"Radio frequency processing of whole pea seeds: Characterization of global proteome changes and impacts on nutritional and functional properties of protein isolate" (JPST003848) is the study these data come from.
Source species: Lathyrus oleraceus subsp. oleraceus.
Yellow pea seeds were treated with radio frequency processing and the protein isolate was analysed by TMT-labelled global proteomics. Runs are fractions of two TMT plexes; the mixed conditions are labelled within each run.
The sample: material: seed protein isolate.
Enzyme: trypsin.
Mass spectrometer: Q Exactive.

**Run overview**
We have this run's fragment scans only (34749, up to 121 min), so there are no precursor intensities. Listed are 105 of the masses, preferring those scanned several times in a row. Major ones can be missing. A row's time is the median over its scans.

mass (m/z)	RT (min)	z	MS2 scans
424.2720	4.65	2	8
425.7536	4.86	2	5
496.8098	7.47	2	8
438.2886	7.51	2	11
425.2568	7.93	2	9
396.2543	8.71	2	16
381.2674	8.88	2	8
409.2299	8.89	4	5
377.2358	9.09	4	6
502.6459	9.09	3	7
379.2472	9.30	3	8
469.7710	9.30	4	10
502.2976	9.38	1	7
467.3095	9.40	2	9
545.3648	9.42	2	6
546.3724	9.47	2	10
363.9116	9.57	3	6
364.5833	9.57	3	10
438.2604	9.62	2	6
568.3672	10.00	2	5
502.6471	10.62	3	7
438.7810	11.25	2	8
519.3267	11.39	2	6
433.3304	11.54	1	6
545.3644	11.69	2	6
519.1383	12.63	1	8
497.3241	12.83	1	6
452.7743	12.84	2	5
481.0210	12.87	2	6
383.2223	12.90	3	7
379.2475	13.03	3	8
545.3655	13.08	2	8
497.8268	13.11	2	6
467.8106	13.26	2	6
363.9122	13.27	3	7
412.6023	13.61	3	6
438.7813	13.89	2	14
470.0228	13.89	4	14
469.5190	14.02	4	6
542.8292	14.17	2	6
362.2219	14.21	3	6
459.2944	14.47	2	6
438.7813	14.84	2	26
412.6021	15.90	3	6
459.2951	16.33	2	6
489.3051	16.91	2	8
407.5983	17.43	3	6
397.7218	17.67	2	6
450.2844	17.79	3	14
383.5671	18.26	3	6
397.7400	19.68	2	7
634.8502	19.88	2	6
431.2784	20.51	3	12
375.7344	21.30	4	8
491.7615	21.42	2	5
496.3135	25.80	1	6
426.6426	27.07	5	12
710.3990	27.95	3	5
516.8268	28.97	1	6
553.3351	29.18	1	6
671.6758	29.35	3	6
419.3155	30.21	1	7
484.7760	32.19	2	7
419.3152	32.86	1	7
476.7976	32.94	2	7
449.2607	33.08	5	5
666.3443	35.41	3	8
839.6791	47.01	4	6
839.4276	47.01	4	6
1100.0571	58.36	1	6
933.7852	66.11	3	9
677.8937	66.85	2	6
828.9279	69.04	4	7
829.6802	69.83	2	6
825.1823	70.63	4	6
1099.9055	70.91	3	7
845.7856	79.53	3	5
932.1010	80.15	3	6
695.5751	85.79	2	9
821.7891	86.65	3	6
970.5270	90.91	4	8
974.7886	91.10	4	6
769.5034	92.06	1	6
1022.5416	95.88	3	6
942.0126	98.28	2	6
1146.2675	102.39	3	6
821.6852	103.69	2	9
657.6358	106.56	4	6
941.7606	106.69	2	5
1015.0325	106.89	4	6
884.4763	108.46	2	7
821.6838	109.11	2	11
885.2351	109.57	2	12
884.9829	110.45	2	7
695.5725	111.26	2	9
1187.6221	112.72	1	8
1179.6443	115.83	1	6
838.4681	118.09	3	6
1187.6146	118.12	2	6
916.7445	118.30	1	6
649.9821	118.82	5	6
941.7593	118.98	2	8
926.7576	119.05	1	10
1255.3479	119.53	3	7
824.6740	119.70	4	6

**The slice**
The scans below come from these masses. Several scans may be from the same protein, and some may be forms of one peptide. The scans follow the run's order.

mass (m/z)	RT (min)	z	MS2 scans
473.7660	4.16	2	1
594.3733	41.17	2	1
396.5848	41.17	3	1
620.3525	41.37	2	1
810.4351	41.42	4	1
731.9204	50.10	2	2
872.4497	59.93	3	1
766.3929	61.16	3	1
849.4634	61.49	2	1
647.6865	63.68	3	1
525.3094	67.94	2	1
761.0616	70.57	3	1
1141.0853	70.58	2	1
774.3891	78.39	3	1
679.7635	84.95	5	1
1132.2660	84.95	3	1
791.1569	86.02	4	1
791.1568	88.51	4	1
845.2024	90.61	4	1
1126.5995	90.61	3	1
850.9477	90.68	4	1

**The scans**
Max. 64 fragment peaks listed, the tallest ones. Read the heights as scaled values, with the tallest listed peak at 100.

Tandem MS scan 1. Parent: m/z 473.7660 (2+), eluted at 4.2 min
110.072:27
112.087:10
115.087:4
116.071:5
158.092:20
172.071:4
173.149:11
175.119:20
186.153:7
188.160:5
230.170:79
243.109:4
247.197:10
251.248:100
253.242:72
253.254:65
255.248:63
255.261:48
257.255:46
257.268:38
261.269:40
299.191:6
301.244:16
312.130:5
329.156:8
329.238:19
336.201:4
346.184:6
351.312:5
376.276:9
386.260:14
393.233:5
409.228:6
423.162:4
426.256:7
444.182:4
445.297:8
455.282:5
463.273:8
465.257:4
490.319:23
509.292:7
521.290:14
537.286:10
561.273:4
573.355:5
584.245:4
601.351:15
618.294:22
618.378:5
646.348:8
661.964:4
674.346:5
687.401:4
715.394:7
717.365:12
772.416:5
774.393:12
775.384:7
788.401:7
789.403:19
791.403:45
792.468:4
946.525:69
First choice: [TMT6plex]-VGSQNGR
Reliability: 98%
From: Peptidyl-prolyl cis-trans isomerase (KIW84_030269, A0A9D5ATP2)
Identified fragments: 175.119 y1+, 346.184 y3+, 561.273 y5+, 618.294 y6+, 329.238 b1+, 386.260 b2+, 601.351 b4+, 715.394 b5+, 772.416 b6+, 158.092 y1-NH3+, 329.156 y3-NH3+, 455.282 b3-H2O+, 301.244 a1+, 445.297 a3+, 573.355 a4+, 687.401 a5+, 465.257 precursor-NH3++, 946.525 precursor+, 112.087 imm(R-NH3), 230.170 cleaved tag

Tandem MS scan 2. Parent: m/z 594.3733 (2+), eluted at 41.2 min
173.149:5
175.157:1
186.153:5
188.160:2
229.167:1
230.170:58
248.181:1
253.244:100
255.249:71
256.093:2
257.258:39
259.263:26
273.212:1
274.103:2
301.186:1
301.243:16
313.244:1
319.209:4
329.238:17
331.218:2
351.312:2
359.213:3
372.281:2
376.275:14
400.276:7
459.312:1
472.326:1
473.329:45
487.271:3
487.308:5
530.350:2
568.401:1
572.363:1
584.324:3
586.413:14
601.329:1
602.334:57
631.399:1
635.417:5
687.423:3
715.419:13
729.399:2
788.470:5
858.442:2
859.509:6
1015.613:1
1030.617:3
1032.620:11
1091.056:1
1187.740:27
First choice: [TMT6plex]-VASDLPK[TMT6plex]
Reliability: 99%
From: Pre-tRNA nuclear export protein (KIW84_010203, A0A9D5BB72)
Identified fragments: 376.275 y1+, 473.329 y2+, 586.413 y3+, 788.470 y5+, 859.509 y6+, 329.238 b1+, 400.276 b2+, 487.308 b3+, 602.334 b4+, 715.419 b5+, 568.401 y3-H2O+, 584.324 b4-H2O+, 301.243 a1+, 372.281 a2+, 459.312 a3+, 687.423 a5+, 1187.740 precursor+, 256.093 internal ASD-H2O, 274.103 internal ASD, 230.170 cleaved tag

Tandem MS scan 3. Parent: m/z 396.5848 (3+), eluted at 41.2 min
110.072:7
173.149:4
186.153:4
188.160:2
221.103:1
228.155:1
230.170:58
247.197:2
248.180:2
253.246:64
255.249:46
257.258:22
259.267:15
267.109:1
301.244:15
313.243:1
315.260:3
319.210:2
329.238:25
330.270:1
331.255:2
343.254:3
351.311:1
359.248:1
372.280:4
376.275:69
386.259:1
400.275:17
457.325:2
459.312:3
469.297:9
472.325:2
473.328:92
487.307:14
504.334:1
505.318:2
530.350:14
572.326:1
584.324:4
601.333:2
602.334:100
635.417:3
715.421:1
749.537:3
Same neutral mass as scan 2, at another charge and at about the same time. Recurring here: scan 2's b1+, b2+, b3+, b4+, b5+, y1+ and y2+.
First choice: [TMT6plex]-VASDLPK[TMT6plex]
Reliability: 98%
From: Pre-tRNA nuclear export protein (KIW84_010203, A0A9D5BB72)
Identified fragments: 376.275 y1+, 473.328 y2+, 329.238 b1+, 400.275 b2+, 487.307 b3+, 602.334 b4+, 715.421 b5+, 359.248 y1-NH3+, 469.297 b3-H2O+, 584.324 b4-H2O+, 301.244 a1+, 372.280 a2+, 459.312 a3+, 230.170 cleaved tag

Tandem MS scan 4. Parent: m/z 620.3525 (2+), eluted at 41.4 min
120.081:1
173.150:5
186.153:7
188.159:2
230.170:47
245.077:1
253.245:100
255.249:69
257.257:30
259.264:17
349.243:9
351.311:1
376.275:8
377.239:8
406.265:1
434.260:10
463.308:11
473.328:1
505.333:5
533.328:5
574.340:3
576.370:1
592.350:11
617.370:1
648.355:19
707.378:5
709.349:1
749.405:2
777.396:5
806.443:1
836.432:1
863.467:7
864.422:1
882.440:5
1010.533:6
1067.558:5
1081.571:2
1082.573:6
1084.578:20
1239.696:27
First choice: [TMT6plex]-FGVDESK[TMT6plex]
Reliability: 99%
From: Pre-tRNA nuclear export protein (KIW84_010203, A0A9D5BB72)
Identified fragments: 376.275 y1+, 463.308 y2+, 592.350 y3+, 707.378 y4+, 806.443 y5+, 863.467 y6+, 377.239 b1+, 434.260 b2+, 533.328 b3+, 648.355 b4+, 777.396 b5+, 864.422 b6+, 574.340 y3-H2O+, 349.243 a1+, 406.265 a2+, 505.333 a3+, 749.405 a5+, 836.432 a6+, 1239.696 precursor+, 120.081 imm(F), 230.170 cleaved tag

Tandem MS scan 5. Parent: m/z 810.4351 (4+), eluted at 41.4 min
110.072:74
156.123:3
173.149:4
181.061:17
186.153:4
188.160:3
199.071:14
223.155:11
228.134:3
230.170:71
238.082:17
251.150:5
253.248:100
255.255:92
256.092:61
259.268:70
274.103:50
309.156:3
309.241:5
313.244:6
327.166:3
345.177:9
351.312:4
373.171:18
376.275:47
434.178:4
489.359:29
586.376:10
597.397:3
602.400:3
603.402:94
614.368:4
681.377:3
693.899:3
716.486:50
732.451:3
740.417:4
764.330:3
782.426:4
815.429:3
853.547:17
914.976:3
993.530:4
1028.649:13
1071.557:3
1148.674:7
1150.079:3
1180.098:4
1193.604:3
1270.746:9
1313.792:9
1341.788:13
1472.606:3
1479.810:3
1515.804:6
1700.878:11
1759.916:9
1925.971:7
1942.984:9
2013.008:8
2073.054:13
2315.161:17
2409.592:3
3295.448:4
First choice: [Acetyl]-SSGVANNEEDK[TMT6plex]K[TMT6plex]PTDQGGAHINLK[TMT6plex]
Reliability: 90%
From: Small ubiquitin- modifier 1 (KIW84_054888, A0A9D5AKP3)
Identified fragments: 376.275 y1+, 489.359 y2+, 603.402 y3+, 716.486 y4+, 853.547 y5+, 1479.810 y12+, 274.103 b3+, 373.171 b4+, 1759.916 b12+, 2073.054 b15+, 2315.161 b18+, 1193.604 b19++, 586.376 y3-NH3+, 199.071 b2-H2O+, 256.092 b3-H2O+, 345.177 a4+, 223.155 internal HI-CO, 228.134 internal IN, 251.150 internal HI, 110.072 imm(H), 230.170 cleaved tag

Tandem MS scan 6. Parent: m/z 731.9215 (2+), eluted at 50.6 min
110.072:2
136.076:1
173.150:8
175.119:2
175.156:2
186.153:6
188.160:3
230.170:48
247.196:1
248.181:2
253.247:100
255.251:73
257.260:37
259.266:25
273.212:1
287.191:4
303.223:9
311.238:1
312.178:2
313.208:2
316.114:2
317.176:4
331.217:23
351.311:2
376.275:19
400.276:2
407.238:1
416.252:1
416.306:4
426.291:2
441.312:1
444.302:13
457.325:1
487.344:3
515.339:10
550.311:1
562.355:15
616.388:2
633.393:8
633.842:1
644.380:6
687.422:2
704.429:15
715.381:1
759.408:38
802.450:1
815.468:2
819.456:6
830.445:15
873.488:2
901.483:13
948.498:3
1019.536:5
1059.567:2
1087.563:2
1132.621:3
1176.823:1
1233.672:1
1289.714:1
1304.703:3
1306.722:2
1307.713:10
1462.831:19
First choice: [TMT6plex]-TLAEDAAWK[TMT6plex]
Reliability: 99%
From: NAD-dependent epimerase/dehydratase domain-containing protein (KIW84_010005, A0A9D5B967)
Identified fragments: 376.275 y1+, 562.355 y2+, 633.393 y3+, 704.429 y4+, 819.456 y5+, 948.498 y6+, 1019.536 y7+, 1132.621 y8+, 331.217 b1+, 444.302 b2+, 515.339 b3+, 644.380 b4+, 759.408 b5+, 830.445 b6+, 901.483 b7+, 1087.563 b8+, 426.291 b2-H2O+, 303.223 a1+, 416.306 a2+, 487.344 a3+, 616.388 a4+, 802.450 a6+, 873.488 a7+, 1059.567 a8+, 1462.831 precursor+, 316.114 internal AED, 230.170 cleaved tag

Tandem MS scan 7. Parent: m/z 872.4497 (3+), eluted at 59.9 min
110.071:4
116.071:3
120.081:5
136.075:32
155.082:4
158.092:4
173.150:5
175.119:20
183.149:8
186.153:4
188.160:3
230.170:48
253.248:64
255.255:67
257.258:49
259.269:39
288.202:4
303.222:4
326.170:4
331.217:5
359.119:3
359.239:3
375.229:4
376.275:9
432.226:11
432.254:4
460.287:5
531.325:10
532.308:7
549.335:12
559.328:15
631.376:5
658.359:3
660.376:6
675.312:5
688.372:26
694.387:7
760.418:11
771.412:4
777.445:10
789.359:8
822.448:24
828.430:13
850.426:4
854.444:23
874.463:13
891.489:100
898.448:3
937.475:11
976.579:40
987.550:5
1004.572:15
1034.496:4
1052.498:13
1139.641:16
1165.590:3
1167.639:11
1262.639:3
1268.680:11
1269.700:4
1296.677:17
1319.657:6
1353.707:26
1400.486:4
First choice: [TMT6plex]-YRVENLYEGPLDDQYATAIR
Reliability: 99%
From: Pre-tRNA nuclear export protein (KIW84_010203, A0A9D5BB72)
Identified fragments: 175.119 y1+, 288.202 y2+, 359.239 y3+, 460.287 y4+, 531.325 y5+, 694.387 y6+, 822.448 y7+, 937.475 y8+, 1052.498 y9+, 1165.590 y10+, 1262.639 y11+, 1319.657 y12+, 549.335 b2+, 777.445 b4+, 891.489 b5+, 1004.572 b6+, 1167.639 b7+, 1296.677 b8+, 1353.707 b9+, 158.092 y1-NH3+, 1034.496 y9-H2O+, 532.308 b2-NH3+, 631.376 b3-NH3+, 760.418 b4-NH3+, 874.463 b5-NH3+, 987.550 b6-NH3+, 976.579 a6+, 1139.641 a7+, 1268.680 a8+, 155.082 internal GP, 326.170 internal PLD, 359.119 internal DDQ, 136.075 imm(Y), 230.170 cleaved tag

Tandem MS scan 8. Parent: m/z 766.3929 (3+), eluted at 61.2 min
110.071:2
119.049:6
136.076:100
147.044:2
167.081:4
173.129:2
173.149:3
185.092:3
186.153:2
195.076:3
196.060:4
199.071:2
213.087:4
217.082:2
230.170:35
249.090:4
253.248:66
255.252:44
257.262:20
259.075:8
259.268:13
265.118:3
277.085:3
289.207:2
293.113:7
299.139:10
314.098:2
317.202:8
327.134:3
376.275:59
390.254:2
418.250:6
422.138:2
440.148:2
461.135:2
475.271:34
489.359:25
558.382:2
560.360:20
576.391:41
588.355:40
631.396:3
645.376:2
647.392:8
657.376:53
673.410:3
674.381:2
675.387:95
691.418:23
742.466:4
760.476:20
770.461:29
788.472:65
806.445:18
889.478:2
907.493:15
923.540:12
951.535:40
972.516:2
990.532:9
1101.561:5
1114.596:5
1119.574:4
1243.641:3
First choice: [TMT6plex]-STGISLYYEM[Oxidation]TDDSLK[TMT6plex]
Reliability: 99%
From: Pre-tRNA nuclear export protein (KIW84_010203, A0A9D5BB72)
Identified fragments: 376.275 y1+, 489.359 y2+, 576.391 y3+, 691.418 y4+, 806.445 y5+, 907.493 y6+, 317.202 b1+, 418.250 b2+, 475.271 b3+, 588.355 b4+, 675.387 b5+, 788.472 b6+, 951.535 b7+, 1114.596 b8+, 1243.641 b9+, 558.382 y3-H2O+, 673.410 y4-H2O+, 889.478 y6-H2O+, 990.532 y7-CH4SO+, 1119.574 y8-CH4SO+, 657.376 b5-H2O+, 770.461 b6-H2O+, 289.207 a1+, 390.254 a2+, 560.360 a4+, 647.392 a5+, 760.476 a6+, 923.540 a7+, 199.071 internal TD-H2O, 217.082 internal TD, 249.090 internal M[Oxidation]T, 259.075 internal EM[Oxidation]-H2O, 265.118 internal YE-CO, 277.085 internal EM[Oxidation], 293.113 internal YE, 299.139 internal YY-CO, 327.134 internal YY, 422.138 internal YEM[Oxidation]-H2O, 440.148 internal YEM[Oxidation], 136.076 imm(Y), 230.170 cleaved tag

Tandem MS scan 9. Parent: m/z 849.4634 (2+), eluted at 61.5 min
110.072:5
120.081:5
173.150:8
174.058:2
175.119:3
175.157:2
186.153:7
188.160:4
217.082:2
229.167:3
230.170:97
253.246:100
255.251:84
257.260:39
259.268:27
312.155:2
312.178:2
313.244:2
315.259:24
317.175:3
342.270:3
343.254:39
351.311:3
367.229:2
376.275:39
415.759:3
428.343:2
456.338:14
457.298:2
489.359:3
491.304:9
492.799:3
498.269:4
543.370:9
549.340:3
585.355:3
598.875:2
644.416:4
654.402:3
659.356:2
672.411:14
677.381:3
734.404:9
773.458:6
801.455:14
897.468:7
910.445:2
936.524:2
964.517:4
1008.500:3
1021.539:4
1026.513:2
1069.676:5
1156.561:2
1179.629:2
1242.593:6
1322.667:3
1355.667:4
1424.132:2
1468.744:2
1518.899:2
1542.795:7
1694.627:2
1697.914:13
First choice: [TMT6plex]-ILSEEYGWDK[TMT6plex]
Reliability: 99%
From: Pre-tRNA nuclear export protein (KIW84_010203, A0A9D5BB72)
Identified fragments: 376.275 y1+, 491.304 y2+, 677.381 y3+, 734.404 y4+, 897.468 y5+, 1026.513 y6+, 1242.593 y8+, 1355.667 y9+, 343.254 b1+, 456.338 b2+, 543.370 b3+, 672.411 b4+, 801.455 b5+, 964.517 b6+, 1021.539 b7+, 1008.500 y6-H2O+, 654.402 b4-H2O+, 315.259 a1+, 428.343 a2+, 644.416 a4+, 773.458 a5+, 936.524 a6+, 1697.914 precursor+, 230.170 cleaved tag

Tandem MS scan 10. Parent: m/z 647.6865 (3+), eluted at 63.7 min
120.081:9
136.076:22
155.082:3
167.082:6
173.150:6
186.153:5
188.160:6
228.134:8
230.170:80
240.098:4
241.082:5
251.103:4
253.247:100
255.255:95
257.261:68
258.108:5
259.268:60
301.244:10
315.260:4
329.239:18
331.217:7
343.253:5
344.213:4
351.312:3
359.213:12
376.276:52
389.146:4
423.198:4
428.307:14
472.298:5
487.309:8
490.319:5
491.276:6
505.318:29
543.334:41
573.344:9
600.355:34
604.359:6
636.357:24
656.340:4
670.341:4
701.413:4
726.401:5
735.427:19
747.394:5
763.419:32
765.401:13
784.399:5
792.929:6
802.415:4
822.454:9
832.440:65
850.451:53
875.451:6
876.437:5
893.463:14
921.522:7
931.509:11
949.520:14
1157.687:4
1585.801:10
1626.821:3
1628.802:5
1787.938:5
First choice: [TMT6plex]-VVDGYSVVQEMEK[TMT6plex]
Reliability: 99%
From: Peptidyl-prolyl cis-trans isomerase (KIW84_030269, A0A9D5ATP2)
Identified fragments: 376.276 y1+, 505.318 y2+, 636.357 y3+, 765.401 y4+, 893.463 y5+, 329.239 b1+, 428.307 b2+, 543.334 b3+, 600.355 b4+, 763.419 b5+, 850.451 b6+, 949.520 b7+, 487.309 y2-H2O+, 747.394 y4-H2O+, 875.451 y5-H2O+, 876.437 y5-NH3+, 832.440 b6-H2O+, 931.509 b7-H2O+, 301.244 a1+, 735.427 a5+, 822.454 a6+, 921.522 a7+, 228.134 internal VQ, 240.098 internal QE-H2O, 251.103 internal YS, 258.108 internal QE, 389.146 internal QEM, 136.076 imm(Y), 230.170 cleaved tag

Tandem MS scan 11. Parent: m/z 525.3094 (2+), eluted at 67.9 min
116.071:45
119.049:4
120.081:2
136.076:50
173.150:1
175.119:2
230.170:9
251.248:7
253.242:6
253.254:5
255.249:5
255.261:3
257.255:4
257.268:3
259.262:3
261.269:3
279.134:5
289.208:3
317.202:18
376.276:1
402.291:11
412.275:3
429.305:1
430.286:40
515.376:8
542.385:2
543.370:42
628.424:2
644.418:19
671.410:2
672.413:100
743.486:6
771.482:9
First choice: [TMT6plex]-SLIEVYP
Reliability: 99%
From: (+)-6a-hydroxymaackiain 3-O-methyltransferase 1 (HMM1, O24305) (or a close relative)
Identified fragments: 116.071 y1+, 279.134 y2+, 317.202 b1+, 430.286 b2+, 543.370 b3+, 672.413 b4+, 771.482 b5+, 412.275 b2-H2O+, 289.208 a1+, 402.291 a2+, 515.376 a3+, 644.418 a4+, 743.486 a5+, 136.076 imm(Y), 230.170 cleaved tag

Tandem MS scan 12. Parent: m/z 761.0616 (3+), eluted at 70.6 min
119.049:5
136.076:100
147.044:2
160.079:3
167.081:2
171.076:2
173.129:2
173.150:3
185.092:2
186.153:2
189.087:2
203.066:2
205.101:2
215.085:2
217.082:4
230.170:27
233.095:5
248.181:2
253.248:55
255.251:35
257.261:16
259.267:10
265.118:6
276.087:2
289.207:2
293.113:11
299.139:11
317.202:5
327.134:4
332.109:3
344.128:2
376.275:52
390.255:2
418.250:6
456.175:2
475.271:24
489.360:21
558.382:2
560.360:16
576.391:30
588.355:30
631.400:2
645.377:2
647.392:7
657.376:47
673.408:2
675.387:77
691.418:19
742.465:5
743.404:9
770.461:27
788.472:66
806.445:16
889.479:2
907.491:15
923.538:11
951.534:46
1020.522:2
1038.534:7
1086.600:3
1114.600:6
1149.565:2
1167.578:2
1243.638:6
Relative to scan 8, the neutral mass is about 15.99 Da lighter. Shared peaks include that scan's b8+, b9+, y1+, y2+, y3+, y4+, y5+ and y6+.
First choice: [TMT6plex]-STGISLYYEMTDDSLK[TMT6plex]
Reliability: 99%
From: Pre-tRNA nuclear export protein (KIW84_010203, A0A9D5BB72)
Identified fragments: 376.275 y1+, 489.360 y2+, 576.391 y3+, 691.418 y4+, 806.445 y5+, 907.491 y6+, 1038.534 y7+, 1167.578 y8+, 317.202 b1+, 418.250 b2+, 475.271 b3+, 588.355 b4+, 675.387 b5+, 788.472 b6+, 951.534 b7+, 1114.600 b8+, 1243.638 b9+, 558.382 y3-H2O+, 673.408 y4-H2O+, 889.479 y6-H2O+, 1020.522 y7-H2O+, 1149.565 y8-H2O+, 657.376 b5-H2O+, 770.461 b6-H2O+, 289.207 a1+, 390.255 a2+, 560.360 a4+, 647.392 a5+, 923.538 a7+, 1086.600 a8+, 189.087 internal TD-CO, 203.066 internal DS, 205.101 internal MT-CO, 215.085 internal MT-H2O, 217.082 internal TD, 233.095 internal MT, 265.118 internal YE-CO, 293.113 internal YE, 299.139 internal YY-CO, 327.134 internal YY, 332.109 internal TDD, 456.175 internal YYE, 136.076 imm(Y), 230.170 cleaved tag

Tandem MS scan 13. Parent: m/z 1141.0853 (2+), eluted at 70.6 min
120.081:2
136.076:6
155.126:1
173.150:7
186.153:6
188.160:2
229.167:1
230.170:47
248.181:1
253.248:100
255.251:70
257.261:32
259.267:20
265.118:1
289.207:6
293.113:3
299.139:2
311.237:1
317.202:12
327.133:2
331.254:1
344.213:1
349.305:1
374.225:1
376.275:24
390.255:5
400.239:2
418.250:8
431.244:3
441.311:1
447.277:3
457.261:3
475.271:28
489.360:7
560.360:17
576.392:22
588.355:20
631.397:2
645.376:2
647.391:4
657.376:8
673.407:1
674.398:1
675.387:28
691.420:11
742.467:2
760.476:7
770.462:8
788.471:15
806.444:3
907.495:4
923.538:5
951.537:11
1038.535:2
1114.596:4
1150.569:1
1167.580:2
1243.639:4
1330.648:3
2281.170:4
The same neutral mass as scan 12, at another charge and at about the same time. Recurring here: that scan's y1+, y2+, y3+, y4+, y5+, y6+, y7+ and y8+.
First choice: [TMT6plex]-STGISLYYEMTDDSLK[TMT6plex]
Reliability: 99%
From: Pre-tRNA nuclear export protein (KIW84_010203, A0A9D5BB72)
Identified fragments: 376.275 y1+, 489.360 y2+, 576.392 y3+, 691.420 y4+, 806.444 y5+, 907.495 y6+, 1038.535 y7+, 1167.580 y8+, 1330.648 y9+, 317.202 b1+, 418.250 b2+, 475.271 b3+, 588.355 b4+, 675.387 b5+, 788.471 b6+, 951.537 b7+, 1114.596 b8+, 1243.639 b9+, 673.407 y4-H2O+, 674.398 y4-NH3+, 400.239 b2-H2O+, 457.261 b3-H2O+, 657.376 b5-H2O+, 770.462 b6-H2O+, 289.207 a1+, 390.255 a2+, 447.277 a3+, 560.360 a4+, 647.391 a5+, 760.476 a6+, 923.538 a7+, 2281.170 precursor+, 265.118 internal YE-CO, 293.113 internal YE, 299.139 internal YY-CO, 327.133 internal YY, 136.076 imm(Y), 230.170 cleaved tag

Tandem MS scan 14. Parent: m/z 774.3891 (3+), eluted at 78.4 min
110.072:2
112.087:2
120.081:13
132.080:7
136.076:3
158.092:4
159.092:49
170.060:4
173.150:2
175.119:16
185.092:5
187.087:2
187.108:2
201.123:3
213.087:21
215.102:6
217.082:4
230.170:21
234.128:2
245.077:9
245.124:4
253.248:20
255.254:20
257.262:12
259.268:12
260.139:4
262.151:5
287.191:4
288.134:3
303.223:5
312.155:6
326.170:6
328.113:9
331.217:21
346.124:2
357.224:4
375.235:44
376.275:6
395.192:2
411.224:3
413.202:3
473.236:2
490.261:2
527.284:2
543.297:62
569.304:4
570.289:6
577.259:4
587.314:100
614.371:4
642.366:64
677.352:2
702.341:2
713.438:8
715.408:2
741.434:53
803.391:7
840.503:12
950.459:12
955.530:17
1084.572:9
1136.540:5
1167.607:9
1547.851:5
First choice: [TMT6plex]-TPDVVVDETWFTDPDLSR
Reliability: 99%
From: NAD-dependent epimerase/dehydratase domain-containing protein (KIW84_010005, A0A9D5B967)
Identified fragments: 175.119 y1+, 262.151 y2+, 375.235 y3+, 490.261 y4+, 587.314 y5+, 702.341 y6+, 803.391 y7+, 950.459 y8+, 1136.540 y9+, 331.217 b1+, 543.297 b3+, 642.366 b4+, 741.434 b5+, 840.503 b6+, 955.530 b7+, 1084.572 b8+, 158.092 y1-NH3+, 245.124 y2-NH3+, 357.224 y3-H2O+, 473.236 y4-NH3+, 569.304 y5-H2O+, 570.289 y5-NH3+, 1167.607 b9-H2O+, 303.223 a1+, 614.371 a4+, 713.438 a5+, 185.092 internal PD-CO, 187.108 internal DV-CO, 201.123 internal LS, 213.087 internal PD, 215.102 internal DV, 217.082 internal TD, 245.077 internal DE, 260.139 internal TW-CO, 288.134 internal TW, 312.155 internal PDV, 326.170 internal PDL, 328.113 internal DPD, 346.124 internal DET, 411.224 internal PDVV, 413.202 internal PDLS, 112.087 imm(R-NH3), 120.081 imm(F), 159.092 imm(W), 230.170 cleaved tag

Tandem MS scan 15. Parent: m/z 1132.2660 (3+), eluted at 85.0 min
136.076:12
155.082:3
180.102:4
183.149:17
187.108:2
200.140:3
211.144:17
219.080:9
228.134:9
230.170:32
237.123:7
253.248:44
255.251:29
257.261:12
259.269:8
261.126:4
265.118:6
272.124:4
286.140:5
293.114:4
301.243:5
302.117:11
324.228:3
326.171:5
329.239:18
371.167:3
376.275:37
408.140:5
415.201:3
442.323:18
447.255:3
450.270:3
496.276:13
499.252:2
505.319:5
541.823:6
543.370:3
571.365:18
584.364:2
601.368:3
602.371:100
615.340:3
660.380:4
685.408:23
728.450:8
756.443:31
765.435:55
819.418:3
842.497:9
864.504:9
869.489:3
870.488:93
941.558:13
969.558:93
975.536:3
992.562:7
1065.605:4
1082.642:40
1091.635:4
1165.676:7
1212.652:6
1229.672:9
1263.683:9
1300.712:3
First choice: [TMT6plex]-VIENANVIM[Oxidation]ATYEDPLLGDVQVYPEK[TMT6plex]
Reliability: 99%
From: Pre-tRNA nuclear export protein (KIW84_010203, A0A9D5BB72)
Identified fragments: 376.275 y1+, 505.319 y2+, 602.371 y3+, 765.435 y4+, 864.504 y5+, 992.562 y6+, 1091.635 y7+, 1263.683 y9+, 329.239 b1+, 442.323 b2+, 571.365 b3+, 685.408 b4+, 756.443 b5+, 870.488 b6+, 969.558 b7+, 1082.642 b8+, 1229.672 b9+, 1300.712 b10+, 584.364 y3-H2O+, 975.536 y6-NH3+, 1065.605 b8-NH3+, 1165.676 b9-CH4SO+, 1212.652 b9-NH3+, 301.243 a1+, 543.370 a3+, 728.450 a5+, 842.497 a6+, 941.558 a7+, 183.149 internal PL-CO, 200.140 internal VQ-CO, 211.144 internal PL, 219.080 internal M[Oxidation]A, 228.134 internal VQ, 237.123 internal TY-CO, 261.126 internal IM[Oxidation], 265.118 internal TY, 272.124 internal GDV, 286.140 internal LGD, 293.114 internal YE, 324.228 internal PLL, 326.171 internal DPL, 408.140 internal YED, 496.276 internal PLLGD, 136.076 imm(Y), 230.170 cleaved tag

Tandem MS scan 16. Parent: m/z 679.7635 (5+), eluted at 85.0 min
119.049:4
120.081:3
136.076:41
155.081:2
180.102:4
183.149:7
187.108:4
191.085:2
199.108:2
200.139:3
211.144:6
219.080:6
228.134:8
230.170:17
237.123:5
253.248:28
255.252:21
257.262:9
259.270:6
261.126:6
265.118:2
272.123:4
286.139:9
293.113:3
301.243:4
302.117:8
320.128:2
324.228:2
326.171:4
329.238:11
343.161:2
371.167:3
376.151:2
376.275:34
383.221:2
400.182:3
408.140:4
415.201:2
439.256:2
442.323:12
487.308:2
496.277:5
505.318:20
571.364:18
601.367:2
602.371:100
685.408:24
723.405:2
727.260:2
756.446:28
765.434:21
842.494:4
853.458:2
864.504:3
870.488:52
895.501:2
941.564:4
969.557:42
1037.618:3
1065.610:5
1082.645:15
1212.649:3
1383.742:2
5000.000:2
The same neutral mass as scan 15, in a different charge state and at about the same time. Recurring here: that scan's b6+, b7+, b8+, y1+, y2+, y3+, y4+ and y5+.
First choice: [TMT6plex]-VIENANVIM[Oxidation]ATYEDPLLGDVQVYPEK[TMT6plex]
Reliability: 99%
From: Pre-tRNA nuclear export protein (KIW84_010203, A0A9D5BB72)
Identified fragments: 376.275 y1+, 505.318 y2+, 602.371 y3+, 765.434 y4+, 383.221 y4++, 864.504 y5+, 329.238 b1+, 442.323 b2+, 571.364 b3+, 685.408 b4+, 756.446 b5+, 870.488 b6+, 969.557 b7+, 1082.645 b8+, 487.308 y2-H2O+, 853.458 b6-NH3+, 1065.610 b8-NH3+, 1212.649 b9-NH3+, 1383.742 b11-H2O+, 301.243 a1+, 842.494 a6+, 941.564 a7+, 183.149 internal PL-CO, 191.085 internal M[Oxidation]A-CO, 200.139 internal VQ-CO, 211.144 internal PL, 219.080 internal M[Oxidation]A, 228.134 internal VQ, 237.123 internal TY-CO, 261.126 internal IM[Oxidation], 265.118 internal TY, 272.123 internal GDV, 286.139 internal LGD, 293.113 internal YE, 302.117 internal M[Oxidation]AT-H2O, 320.128 internal M[Oxidation]AT, 324.228 internal PLL, 326.171 internal DPL, 343.161 internal DVQ, 400.182 internal GDVQ, 408.140 internal YED, 439.256 internal DPLL, 496.277 internal PLLGD, 136.076 imm(Y), 230.170 cleaved tag

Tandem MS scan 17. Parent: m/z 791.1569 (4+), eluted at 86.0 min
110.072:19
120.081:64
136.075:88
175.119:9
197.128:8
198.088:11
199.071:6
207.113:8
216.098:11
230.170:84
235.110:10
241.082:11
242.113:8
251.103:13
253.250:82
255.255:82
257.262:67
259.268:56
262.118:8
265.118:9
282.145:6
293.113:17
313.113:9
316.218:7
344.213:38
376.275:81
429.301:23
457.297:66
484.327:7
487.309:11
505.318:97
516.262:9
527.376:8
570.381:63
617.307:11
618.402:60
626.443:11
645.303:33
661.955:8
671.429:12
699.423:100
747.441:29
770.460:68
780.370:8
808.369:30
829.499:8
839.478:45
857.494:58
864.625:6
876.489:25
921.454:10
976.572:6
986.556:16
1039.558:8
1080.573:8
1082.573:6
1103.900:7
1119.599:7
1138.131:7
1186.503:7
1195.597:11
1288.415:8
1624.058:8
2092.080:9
First choice: [TMT6plex]-NGN[Deamidated]EYLINLIDSPGHVDFSSEVTAALR
Reliability: 60%
Next best: [TMT6plex]-N[Deamidated]GNEYLINLIDSPGHVDFSSEVTAALR (10%); other (30%)
From: Pre-tRNA nuclear export protein (KIW84_010203, A0A9D5BB72), if the peptide is right
Identified fragments (best match): 175.119 y1+, 1080.573 y10+, 1195.597 y11+, 344.213 b1+, 516.262 b3+, 645.303 b4+, 808.369 b5+, 921.454 b6+, 316.218 a1+, 617.307 a4+, 780.370 a5+, 110.072 imm(H), 120.081 imm(F), 136.075 imm(Y), 230.170 cleaved tag

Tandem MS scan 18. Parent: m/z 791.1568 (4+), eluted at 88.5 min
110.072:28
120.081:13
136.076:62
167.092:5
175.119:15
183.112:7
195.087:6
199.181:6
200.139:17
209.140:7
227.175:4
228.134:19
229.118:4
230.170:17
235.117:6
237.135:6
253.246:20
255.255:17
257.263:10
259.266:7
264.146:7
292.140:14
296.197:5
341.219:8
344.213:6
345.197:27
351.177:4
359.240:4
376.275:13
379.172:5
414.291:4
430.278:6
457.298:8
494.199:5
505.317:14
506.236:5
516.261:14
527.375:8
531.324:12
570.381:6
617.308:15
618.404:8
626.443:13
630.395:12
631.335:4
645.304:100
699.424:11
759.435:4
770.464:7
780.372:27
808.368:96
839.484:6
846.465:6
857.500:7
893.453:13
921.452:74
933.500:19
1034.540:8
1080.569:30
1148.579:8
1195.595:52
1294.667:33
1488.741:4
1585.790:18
First choice: [TMT6plex]-N[Deamidated]GNEYLINLIDSPGHVDFSSEVTAALR
Reliability: 85%
Next best: [TMT6plex]-NGN[Deamidated]EYLINLIDSPGHVDFSSEVTAALR (15%)
From: Pre-tRNA nuclear export protein (KIW84_010203, A0A9D5BB72)
Identified fragments (best match): 175.119 y1+, 359.240 y3+, 430.278 y4+, 531.324 y5+, 630.395 y6+, 759.435 y7+, 846.465 y8+, 933.500 y9+, 1080.569 y10+, 1195.595 y11+, 1294.667 y12+, 1488.741 y14+, 1585.790 y15+, 345.197 b1+, 516.261 b3+, 645.304 b4+, 808.368 b5+, 921.452 b6+, 1034.540 b7+, 1148.579 b8+, 617.308 a4+, 780.372 a5+, 893.453 a6+, 167.092 internal GH-CO, 195.087 internal GH, 199.181 internal LI-CO, 200.139 internal IN-CO, 209.140 internal HV-CO, 227.175 internal LI, 228.134 internal IN, 229.118 internal ID, 237.135 internal HV, 292.140 internal PGH, 341.219 internal LIN, 379.172 internal SPGH, 506.236 internal PGHVD, 110.072 imm(H), 120.081 imm(F), 136.076 imm(Y), 230.170 cleaved tag

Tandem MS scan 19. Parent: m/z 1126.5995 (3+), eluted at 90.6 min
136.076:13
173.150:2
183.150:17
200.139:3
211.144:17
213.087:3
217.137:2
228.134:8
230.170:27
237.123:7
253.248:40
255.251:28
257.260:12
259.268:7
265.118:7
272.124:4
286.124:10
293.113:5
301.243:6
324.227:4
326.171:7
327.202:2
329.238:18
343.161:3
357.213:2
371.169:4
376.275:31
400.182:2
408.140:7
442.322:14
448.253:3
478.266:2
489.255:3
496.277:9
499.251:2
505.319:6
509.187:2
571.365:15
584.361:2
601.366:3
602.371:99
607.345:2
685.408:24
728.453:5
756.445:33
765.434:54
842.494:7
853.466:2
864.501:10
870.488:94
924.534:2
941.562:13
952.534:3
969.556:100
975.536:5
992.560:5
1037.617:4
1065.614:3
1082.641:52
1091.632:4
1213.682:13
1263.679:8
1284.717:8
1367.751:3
First choice: unknown

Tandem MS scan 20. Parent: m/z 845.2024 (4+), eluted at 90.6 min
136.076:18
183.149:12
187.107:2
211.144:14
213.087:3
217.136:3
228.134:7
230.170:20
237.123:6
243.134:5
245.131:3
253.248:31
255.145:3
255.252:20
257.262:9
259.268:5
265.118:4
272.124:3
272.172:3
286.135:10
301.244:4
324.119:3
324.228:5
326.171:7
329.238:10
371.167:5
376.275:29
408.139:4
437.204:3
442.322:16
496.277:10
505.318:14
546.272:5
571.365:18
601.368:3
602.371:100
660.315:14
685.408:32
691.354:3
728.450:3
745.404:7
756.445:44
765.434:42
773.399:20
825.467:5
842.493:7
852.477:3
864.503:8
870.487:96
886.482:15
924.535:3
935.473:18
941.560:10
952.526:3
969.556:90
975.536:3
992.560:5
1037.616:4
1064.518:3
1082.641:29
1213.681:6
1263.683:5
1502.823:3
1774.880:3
First choice: no reliable match

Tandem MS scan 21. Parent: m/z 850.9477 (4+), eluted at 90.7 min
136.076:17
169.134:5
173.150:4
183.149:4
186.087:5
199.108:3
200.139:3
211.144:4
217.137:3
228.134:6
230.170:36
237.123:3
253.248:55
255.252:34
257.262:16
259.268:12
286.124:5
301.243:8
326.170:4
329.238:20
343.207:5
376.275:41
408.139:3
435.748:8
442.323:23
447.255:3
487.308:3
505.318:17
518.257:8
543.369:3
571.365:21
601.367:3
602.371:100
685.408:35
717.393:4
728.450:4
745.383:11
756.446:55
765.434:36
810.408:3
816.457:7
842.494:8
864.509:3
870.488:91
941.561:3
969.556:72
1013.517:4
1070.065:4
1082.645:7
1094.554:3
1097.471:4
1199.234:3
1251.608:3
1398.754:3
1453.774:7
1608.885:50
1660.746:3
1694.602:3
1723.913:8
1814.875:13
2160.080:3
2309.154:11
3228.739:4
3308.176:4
Compared with scan 16, this peptide measures about 5.98 Da heavier. Recurring here: scan 16's b6+, b7+, b8+, y1+, y2+, y3+, y4+ and y5+.
First choice: [TMT6plex]-VIENANVIMATYEDPLLGDVQVYPEK[TMT6plex] with a sodium ion in place of a proton (+21.982 Da); the site is not settled
Reliability: 90%
From: Pre-tRNA nuclear export protein (KIW84_010203, A0A9D5BB72)
Identified fragments: 376.275 y1+, 505.318 y2+, 602.371 y3+, 765.434 y4+, 864.509 y5+, 1398.754 y10+, 1608.885 y12+, 1723.913 y13+, 1094.554 y17++, 329.238 b1+, 442.323 b2+, 571.365 b3+, 685.408 b4+, 756.446 b5+, 870.488 b6+, 969.556 b7+, 1082.645 b8+, 487.308 y2-H2O+, 301.243 a1+, 543.369 a3+, 728.450 a5+, 842.494 a6+, 941.561 a7+, 183.149 internal PL-CO, 186.087 internal NA, 200.139 internal VQ-CO, 211.144 internal PL, 228.134 internal VQ, 326.170 internal DPL, 408.139 internal YED, 518.257 internal PLLGD[Cation:Na], 136.076 imm(Y), 230.170 cleaved tag

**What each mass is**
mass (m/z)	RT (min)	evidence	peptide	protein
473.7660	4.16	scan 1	[TMT6plex]-VGSQNGR	Peptidyl-prolyl cis-trans isomerase (A0A9D5ATP2)
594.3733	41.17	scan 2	[TMT6plex]-VASDLPK[TMT6plex]	Pre-tRNA nuclear export protein (A0A9D5BB72)
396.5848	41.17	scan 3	[TMT6plex]-VASDLPK[TMT6plex]	Pre-tRNA nuclear export protein (A0A9D5BB72)
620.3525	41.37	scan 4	[TMT6plex]-FGVDESK[TMT6plex]	Pre-tRNA nuclear export protein (A0A9D5BB72)
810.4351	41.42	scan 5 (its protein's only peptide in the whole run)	[Acetyl]-SSGVANNEEDK[TMT6plex]K[TMT6plex]PTDQGGAHINLK[TMT6plex]	Small ubiquitin- modifier 1 (A0A9D5AKP3) (rests on one peptide)
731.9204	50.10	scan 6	[TMT6plex]-TLAEDAAWK[TMT6plex]	NAD-dependent epimerase/dehydratase domain-containing protein (A0A9D5B967)
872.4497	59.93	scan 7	[TMT6plex]-YRVENLYEGPLDDQYATAIR	Pre-tRNA nuclear export protein (A0A9D5BB72)
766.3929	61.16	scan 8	[TMT6plex]-STGISLYYEM[Oxidation]TDDSLK[TMT6plex]	Pre-tRNA nuclear export protein (A0A9D5BB72)
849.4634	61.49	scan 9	[TMT6plex]-ILSEEYGWDK[TMT6plex]	Pre-tRNA nuclear export protein (A0A9D5BB72)
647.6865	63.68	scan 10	[TMT6plex]-VVDGYSVVQEMEK[TMT6plex]	Peptidyl-prolyl cis-trans isomerase (A0A9D5ATP2)
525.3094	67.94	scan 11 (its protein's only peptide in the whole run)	[TMT6plex]-SLIEVYP	HMM1 (or a close relative) (rests on one peptide)
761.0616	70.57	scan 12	[TMT6plex]-STGISLYYEMTDDSLK[TMT6plex]	Pre-tRNA nuclear export protein (A0A9D5BB72)
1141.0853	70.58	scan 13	[TMT6plex]-STGISLYYEMTDDSLK[TMT6plex]	Pre-tRNA nuclear export protein (A0A9D5BB72)
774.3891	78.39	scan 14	[TMT6plex]-TPDVVVDETWFTDPDLSR	NAD-dependent epimerase/dehydratase domain-containing protein (A0A9D5B967)
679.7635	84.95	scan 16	[TMT6plex]-VIENANVIM[Oxidation]ATYEDPLLGDVQVYPEK[TMT6plex]	Pre-tRNA nuclear export protein (A0A9D5BB72)
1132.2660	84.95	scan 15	[TMT6plex]-VIENANVIM[Oxidation]ATYEDPLLGDVQVYPEK[TMT6plex]	Pre-tRNA nuclear export protein (A0A9D5BB72)
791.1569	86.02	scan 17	[TMT6plex]-NGN[Deamidated]EYLINLIDSPGHVDFSSEVTAALR (uncertain)	Pre-tRNA nuclear export protein (A0A9D5BB72), if the peptide is right
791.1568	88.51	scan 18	[TMT6plex]-N[Deamidated]GNEYLINLIDSPGHVDFSSEVTAALR (site uncertain)	Pre-tRNA nuclear export protein (A0A9D5BB72)
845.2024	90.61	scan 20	unknown	-
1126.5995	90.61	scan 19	unknown	-
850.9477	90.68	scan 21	[TMT6plex]-VIENANVIMATYEDPLLGDVQVYPEK[TMT6plex] + a sodium ion in place of a proton (+21.982 Da) (site open)	Pre-tRNA nuclear export protein (A0A9D5BB72)

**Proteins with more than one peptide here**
- Scans 1 and 10: 2 peptides of Peptidyl-prolyl cis-trans isomerase (KIW84_030269, A0A9D5ATP2). These scans cover residues 168-187 of its 203 residues.
- Scans 2, 3, 4, 7, 8, 9, 12, 13, 15, 16, 18 and 21: 7 peptides of Pre-tRNA nuclear export protein (KIW84_010203, A0A9D5BB72). These scans cover residues 131-146, 153-179, 240-265, 292-298, 408-427, 556-562 and 678-687 of its 902 residues. Scan 17 may belong here too.
- Scans 6 and 14: 2 peptides of NAD-dependent epimerase/dehydratase domain-containing protein (KIW84_010005, A0A9D5B967). These scans cover residues 141-158 and 169-177 of its 325 residues.